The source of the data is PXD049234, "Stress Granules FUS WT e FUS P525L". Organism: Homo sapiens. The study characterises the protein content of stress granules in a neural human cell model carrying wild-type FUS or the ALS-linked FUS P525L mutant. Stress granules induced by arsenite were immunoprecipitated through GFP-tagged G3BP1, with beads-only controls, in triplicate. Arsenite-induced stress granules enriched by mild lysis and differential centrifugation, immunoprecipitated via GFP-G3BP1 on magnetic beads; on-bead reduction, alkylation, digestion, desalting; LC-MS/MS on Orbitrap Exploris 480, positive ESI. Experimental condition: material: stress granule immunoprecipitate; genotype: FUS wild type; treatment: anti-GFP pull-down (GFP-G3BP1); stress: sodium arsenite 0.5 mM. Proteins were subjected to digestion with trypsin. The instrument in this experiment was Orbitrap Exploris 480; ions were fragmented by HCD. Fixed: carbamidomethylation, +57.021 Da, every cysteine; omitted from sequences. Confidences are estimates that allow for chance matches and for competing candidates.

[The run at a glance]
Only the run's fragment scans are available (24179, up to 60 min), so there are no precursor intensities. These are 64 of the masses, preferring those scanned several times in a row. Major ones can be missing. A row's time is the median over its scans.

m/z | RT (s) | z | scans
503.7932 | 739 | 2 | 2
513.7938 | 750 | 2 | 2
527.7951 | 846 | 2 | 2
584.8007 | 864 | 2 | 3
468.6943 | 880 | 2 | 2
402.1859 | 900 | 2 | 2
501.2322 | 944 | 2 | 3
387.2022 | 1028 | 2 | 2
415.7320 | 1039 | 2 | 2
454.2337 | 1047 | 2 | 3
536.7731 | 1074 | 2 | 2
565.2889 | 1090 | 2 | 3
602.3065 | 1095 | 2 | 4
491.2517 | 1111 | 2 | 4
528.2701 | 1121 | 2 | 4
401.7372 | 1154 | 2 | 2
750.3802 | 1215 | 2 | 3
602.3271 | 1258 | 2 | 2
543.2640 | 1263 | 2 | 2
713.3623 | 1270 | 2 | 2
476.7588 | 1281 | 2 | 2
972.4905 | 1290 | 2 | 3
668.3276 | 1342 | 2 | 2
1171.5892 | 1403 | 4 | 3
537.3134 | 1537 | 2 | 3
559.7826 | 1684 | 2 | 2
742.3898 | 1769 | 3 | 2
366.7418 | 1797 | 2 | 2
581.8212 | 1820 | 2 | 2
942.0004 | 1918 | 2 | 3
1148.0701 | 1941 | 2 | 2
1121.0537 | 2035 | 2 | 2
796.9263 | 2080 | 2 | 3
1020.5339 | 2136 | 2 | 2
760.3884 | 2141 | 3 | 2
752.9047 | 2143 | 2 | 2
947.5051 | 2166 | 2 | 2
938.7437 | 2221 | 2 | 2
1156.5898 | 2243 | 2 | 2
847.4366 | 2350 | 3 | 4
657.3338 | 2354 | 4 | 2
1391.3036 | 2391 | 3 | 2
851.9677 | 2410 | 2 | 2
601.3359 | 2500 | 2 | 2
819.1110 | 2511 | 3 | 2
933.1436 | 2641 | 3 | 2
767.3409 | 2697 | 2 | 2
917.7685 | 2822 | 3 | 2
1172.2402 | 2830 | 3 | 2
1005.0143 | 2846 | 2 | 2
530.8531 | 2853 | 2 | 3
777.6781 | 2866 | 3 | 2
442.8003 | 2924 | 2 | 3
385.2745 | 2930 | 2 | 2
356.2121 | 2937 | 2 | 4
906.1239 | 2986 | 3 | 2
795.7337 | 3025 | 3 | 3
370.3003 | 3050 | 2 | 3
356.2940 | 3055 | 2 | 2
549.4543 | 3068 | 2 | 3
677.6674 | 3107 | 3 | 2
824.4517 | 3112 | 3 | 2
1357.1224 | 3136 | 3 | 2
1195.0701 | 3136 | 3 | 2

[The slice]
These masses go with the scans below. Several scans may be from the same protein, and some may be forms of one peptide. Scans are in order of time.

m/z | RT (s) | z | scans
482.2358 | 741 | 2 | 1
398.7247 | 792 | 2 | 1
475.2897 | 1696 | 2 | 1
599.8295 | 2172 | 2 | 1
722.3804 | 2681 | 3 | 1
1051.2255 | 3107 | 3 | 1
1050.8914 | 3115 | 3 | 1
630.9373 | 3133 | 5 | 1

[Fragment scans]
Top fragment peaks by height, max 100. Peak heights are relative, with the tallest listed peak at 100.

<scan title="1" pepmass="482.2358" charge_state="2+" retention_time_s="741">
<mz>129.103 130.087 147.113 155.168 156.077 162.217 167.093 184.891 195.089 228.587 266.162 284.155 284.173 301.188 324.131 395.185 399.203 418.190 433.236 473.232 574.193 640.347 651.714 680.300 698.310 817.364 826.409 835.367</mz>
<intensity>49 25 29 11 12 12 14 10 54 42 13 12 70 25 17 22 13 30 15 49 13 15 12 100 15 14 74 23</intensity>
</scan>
Assigned peaks: 147.113 [y1], 284.173 [y2], 399.203 [y3], 640.347 [y5], 826.409 [y7], 195.089 [b2], 324.131 [b3], 680.300 [b6], 817.364 [b7], 129.103 [y1-H2O], 130.087 [y1-NH3], 266.162 [y2-H2O], 167.093 [a2], 473.232 [prec-H2O 2+]
Match: HGELQDHK (0.99)
Protein: Centrosome-associated protein CEP250 (CEP250, Q9BV73)

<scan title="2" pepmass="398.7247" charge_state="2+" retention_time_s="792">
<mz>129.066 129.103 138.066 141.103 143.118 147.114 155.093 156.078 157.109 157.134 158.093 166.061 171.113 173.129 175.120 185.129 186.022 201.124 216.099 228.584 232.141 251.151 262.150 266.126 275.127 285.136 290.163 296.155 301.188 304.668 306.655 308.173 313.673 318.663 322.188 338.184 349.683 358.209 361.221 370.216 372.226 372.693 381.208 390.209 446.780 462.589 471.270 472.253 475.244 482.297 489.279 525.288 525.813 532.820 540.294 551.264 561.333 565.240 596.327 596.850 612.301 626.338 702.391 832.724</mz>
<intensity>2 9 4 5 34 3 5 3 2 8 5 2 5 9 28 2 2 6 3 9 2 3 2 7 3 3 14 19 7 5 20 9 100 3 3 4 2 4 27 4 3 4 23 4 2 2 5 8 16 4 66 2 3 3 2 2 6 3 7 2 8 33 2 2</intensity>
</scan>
Assigned peaks: 175.120 [y1], 361.221 [y3], 489.279 [y4], 626.338 [y5], 313.673 [y5 2+], 370.216 [y6 2+], 171.113 [b2], 308.173 [b3], 157.109 [y1-H2O], 158.093 [y1-NH3], 471.270 [y4-H2O], 472.253 [y4-NH3], 304.668 [y5-H2O 2+], 290.163 [b3-H2O], 143.118 [a2], 390.209 [prec-NH3 2+], 216.099 [internal QS], 251.151 [internal LH], 266.126 [internal HQ]
Match: GLHQSVR (0.98)
Protein: Centrosome-associated protein CEP250 (CEP250, Q9BV73)

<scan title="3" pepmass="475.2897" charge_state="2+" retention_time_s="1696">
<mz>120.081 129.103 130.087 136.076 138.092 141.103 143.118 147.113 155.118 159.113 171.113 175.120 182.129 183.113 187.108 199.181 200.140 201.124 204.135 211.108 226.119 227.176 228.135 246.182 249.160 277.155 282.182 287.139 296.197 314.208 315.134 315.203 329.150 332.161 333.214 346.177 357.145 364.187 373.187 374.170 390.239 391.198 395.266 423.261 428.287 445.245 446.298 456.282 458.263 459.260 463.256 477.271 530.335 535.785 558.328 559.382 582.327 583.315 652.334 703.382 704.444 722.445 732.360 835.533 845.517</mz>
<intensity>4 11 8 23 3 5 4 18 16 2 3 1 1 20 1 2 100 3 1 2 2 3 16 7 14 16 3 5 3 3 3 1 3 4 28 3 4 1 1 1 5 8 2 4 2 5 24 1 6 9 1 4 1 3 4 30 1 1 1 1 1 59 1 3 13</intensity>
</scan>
Assigned peaks: 147.113 [y1], 246.182 [y2], 333.214 [y3], 446.298 [y4], 559.382 [y5], 722.445 [y6], 835.533 [y7], 228.135 [b2], 391.198 [b3], 129.103 [y1-H2O], 130.087 [y1-NH3], 315.203 [y3-H2O], 428.287 [y4-H2O], 211.108 [b2-NH3], 373.187 [b3-H2O], 374.170 [b3-NH3], 200.140 [a2], 159.113 [internal SV-CO], 183.113 [internal IS-H2O], 187.108 [internal SV], 199.181 [internal II-CO], 201.124 [internal IS], 227.176 [internal II], 249.160 [internal LY-CO], 277.155 [internal LY], 296.197 [internal IIS-H2O], 314.208 [internal IIS], 390.239 [internal LYI], 477.271 [internal YIIS], 136.076 [imm(Y)]
Match: NLYIISVK (0.99)
Protein: Large ribosomal subunit protein uL14 (RPL23, P62829)

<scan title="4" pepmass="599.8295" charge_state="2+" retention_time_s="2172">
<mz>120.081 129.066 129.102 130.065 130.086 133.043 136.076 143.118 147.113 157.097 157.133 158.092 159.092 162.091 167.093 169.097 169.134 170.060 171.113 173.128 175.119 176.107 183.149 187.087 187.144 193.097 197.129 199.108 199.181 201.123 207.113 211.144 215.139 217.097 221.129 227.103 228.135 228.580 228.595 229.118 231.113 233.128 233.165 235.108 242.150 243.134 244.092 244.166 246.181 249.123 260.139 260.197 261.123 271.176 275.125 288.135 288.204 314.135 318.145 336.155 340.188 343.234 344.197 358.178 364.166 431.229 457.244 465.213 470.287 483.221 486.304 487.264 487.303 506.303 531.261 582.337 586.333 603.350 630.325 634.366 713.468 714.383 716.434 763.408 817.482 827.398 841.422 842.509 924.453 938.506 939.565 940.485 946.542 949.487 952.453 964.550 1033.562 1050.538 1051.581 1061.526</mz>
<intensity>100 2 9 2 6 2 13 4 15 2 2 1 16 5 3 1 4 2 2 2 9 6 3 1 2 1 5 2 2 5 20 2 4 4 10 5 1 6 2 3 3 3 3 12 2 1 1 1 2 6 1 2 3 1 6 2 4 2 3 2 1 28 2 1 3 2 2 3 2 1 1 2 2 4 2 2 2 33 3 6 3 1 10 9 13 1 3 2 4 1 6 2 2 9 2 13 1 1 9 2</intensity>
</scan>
Assigned peaks: 147.113 [y1], 246.181 [y2], 343.234 [y3], 603.350 [y5], 716.434 [y6], 817.482 [y7], 964.550 [y8], 1051.581 [y9], 235.108 [b2], 483.221 [b4], 129.102 [y1-H2O], 130.086 [y1-NH3], 946.542 [y8-H2O], 1033.562 [y9-H2O], 217.097 [b2-H2O], 364.166 [b3-H2O], 465.213 [b4-H2O], 207.113 [a2], 169.134 [internal PV-CO], 183.149 [internal LP-CO], 187.144 [internal TL-CO], 197.129 [internal PV], 211.144 [internal LP], 215.139 [internal TL], 221.129 [internal FT-CO], 231.113 [internal FT-H2O], 233.128 [internal PY-CO], 249.123 [internal FT], 261.123 [internal PY], 318.145 [internal SFT-H2O], 336.155 [internal SFT], 358.178 [internal PYP], 457.244 [internal PYPV], 120.081 [imm(F)], 136.076 [imm(Y)]
Match: FSFTLPYPVK (0.99)
Protein: Very-long-chain (3R)-3-hydroxyacyl-CoA dehydratase 3 (HACD3, Q9P035)

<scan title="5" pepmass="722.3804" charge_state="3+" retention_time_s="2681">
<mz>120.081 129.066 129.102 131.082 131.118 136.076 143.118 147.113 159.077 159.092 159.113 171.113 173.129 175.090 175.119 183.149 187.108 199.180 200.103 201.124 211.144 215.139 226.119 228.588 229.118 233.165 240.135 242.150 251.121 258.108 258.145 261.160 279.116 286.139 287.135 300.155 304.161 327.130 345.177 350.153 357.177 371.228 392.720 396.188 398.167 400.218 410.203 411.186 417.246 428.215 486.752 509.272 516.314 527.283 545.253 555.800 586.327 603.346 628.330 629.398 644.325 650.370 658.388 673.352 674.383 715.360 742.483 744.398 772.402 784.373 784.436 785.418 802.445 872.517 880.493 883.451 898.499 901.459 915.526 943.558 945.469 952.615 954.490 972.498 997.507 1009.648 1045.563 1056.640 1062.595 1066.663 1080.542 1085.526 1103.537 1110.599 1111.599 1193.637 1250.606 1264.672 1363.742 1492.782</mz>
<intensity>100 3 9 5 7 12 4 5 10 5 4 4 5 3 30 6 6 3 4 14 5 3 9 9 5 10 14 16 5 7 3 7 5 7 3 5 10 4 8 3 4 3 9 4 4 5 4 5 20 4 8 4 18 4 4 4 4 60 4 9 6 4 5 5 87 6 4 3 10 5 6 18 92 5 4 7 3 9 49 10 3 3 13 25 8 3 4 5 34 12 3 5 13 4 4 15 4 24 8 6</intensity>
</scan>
Assigned peaks: 175.119 [y1], 304.161 [y2], 417.246 [y3], 516.314 [y4], 603.346 [y5], 674.383 [y6], 802.445 [y7], 915.526 [y8], 1062.595 [y9], 1193.637 [y10], 1264.672 [y11], 1363.742 [y12], 1492.782 [y13], 954.490 [y17 2+], 159.077 [b2], 258.145 [b3], 345.177 [b4], 673.352 [b7], 901.459 [b9], 972.498 [b10], 1103.537 [b11], 1250.606 [b12], 287.135 [y2-NH3], 400.218 [y3-NH3], 784.436 [y7-H2O], 785.418 [y7-NH3], 392.720 [y7-H2O 2+], 898.499 [y8-NH3], 1045.563 [y9-NH3], 240.135 [b3-H2O], 527.283 [b6-H2O], 883.451 [b9-H2O], 1085.526 [b11-H2O], 131.082 [a2], 143.118 [internal VA-CO], 159.113 [internal SV-CO], 171.113 [internal VA], 173.129 [internal SL-CO], 187.108 [internal SV], 200.103 [internal QA], 201.124 [internal SL], 229.118 [internal EV], 233.165 [internal FL-CO], 242.150 [internal LQ], 251.121 [internal MF-CO], 258.108 [internal QE], 261.160 [internal FL], 279.116 [internal MF], 300.155 [internal EVA], 350.153 [internal AMF], 357.177 [internal QEV], 371.228 [internal ASVL], 428.215 [internal QEVA], 120.081 [imm(F)]
Match: ASVSSLQEVAMFLQASVLER (0.99)
Protein: Centrosome-associated protein CEP250 (CEP250, Q9BV73)

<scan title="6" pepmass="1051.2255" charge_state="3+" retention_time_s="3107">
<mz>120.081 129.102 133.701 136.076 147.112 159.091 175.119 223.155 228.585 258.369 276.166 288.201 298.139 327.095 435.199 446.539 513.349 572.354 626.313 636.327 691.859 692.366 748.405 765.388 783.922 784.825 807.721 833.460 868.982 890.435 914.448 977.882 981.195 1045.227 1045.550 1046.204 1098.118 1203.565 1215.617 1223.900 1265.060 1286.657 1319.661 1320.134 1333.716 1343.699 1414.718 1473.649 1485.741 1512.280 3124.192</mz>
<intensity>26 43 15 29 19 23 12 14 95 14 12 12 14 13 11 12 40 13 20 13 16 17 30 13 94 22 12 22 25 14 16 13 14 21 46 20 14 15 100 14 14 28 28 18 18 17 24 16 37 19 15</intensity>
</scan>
Assigned peaks: 175.119 [y1], 276.166 [y2], 1215.617 [y11], 1286.657 [y12], 1414.718 [y13], 1485.741 [y14], 1045.550 [b10], 691.859 [b13 2+], 748.405 [b14 2+], 783.922 [b15 2+], 833.460 [b16 2+], 868.982 [b17 2+], 626.313 [b12-H2O 2+], 1045.227 [prec-NH3 3+], 298.139 [internal APE], 692.366 [b13 2+ isotope]
Match: ELAGLHHSLSHSLLAVAQAPEATVLEAETR as its M+1 isotope (0.90)
Protein: Centrosome-associated protein CEP250 (CEP250, Q9BV73)

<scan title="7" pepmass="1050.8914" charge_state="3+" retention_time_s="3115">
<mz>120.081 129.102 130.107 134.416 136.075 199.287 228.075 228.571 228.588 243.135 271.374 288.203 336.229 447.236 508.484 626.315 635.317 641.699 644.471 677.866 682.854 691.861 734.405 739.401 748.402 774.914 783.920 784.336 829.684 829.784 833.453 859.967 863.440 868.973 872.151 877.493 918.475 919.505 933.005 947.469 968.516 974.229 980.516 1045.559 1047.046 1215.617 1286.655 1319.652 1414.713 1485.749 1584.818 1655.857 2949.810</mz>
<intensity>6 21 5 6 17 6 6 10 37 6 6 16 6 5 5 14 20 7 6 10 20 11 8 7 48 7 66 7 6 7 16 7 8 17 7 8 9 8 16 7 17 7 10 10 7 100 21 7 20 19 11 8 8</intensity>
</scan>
Assigned peaks: 1215.617 [y11], 1286.655 [y12], 1414.713 [y13], 1485.749 [y14], 1584.818 [y15], 1655.857 [y16], 243.135 [b2], 635.317 [b12 2+], 691.861 [b13 2+], 748.402 [b14 2+], 783.920 [b15 2+], 833.453 [b16 2+], 868.973 [b17 2+], 933.005 [b18 2+], 968.516 [b19 2+], 626.315 [b12-H2O 2+], 682.854 [b13-H2O 2+], 739.401 [b14-H2O 2+], 774.914 [b15-H2O 2+], 859.967 [b17-H2O 2+]
Match: ELAGLHHSLSHSLLAVAQAPEATVLEAETR (0.90)
Protein: Centrosome-associated protein CEP250 (CEP250, Q9BV73)

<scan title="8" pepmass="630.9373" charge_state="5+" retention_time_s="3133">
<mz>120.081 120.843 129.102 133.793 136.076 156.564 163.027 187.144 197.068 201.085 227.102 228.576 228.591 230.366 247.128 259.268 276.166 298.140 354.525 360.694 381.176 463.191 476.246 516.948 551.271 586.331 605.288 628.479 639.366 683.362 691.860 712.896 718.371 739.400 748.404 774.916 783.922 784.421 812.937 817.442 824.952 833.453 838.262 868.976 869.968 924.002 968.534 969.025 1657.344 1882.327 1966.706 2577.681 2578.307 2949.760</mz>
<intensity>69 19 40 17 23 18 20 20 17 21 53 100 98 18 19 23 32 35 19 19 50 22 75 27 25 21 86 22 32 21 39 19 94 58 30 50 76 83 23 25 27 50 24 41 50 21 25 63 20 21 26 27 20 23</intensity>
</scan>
Same neutral mass as scan 7, at another charge and at about the same time. Shared peaks include scan 7's b13 2+, b14 2+, b15 2+, b16 2+ and b17 2+.
Assigned peaks: 276.166 [y2], 476.246 [y4], 605.288 [y5], 718.371 [y6], 817.442 [y7], 691.860 [b13 2+], 748.404 [b14 2+], 783.922 [b15 2+], 833.453 [b16 2+], 868.976 [b17 2+], 551.271 [y10-NH3 2+], 739.400 [b14-H2O 2+], 774.916 [b15-H2O 2+], 924.002 [b18-H2O 2+], 298.140 [internal APE], 784.421 [b15 2+ isotope]
Match: ELAGLHHSLSHSLLAVAQAPEATVLEAETR (0.90)
Protein: Centrosome-associated protein CEP250 (CEP250, Q9BV73)

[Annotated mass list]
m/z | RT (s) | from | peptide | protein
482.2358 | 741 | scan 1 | HGELQDHK | CEP250
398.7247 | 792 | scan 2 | GLHQSVR | CEP250
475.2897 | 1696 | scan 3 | NLYIISVK | RPL23
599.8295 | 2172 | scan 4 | FSFTLPYPVK | HACD3
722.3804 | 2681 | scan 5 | ASVSSLQEVAMFLQASVLER | CEP250
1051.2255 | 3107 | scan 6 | ELAGLHHSLSHSLLAVAQAPEATVLEAETR as its M+1 isotope | CEP250
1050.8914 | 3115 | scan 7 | ELAGLHHSLSHSLLAVAQAPEATVLEAETR | CEP250
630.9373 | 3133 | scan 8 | ELAGLHHSLSHSLLAVAQAPEATVLEAETR | CEP250

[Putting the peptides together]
- Scans 1, 2, 5, 6, 7 and 8: 4 peptides of Centrosome-associated protein CEP250 (CEP250, Q9BV73). These scans cover residues 1858-1865, 2091-2097, 2185-2204 and 2383-2412 of its 2442 residues.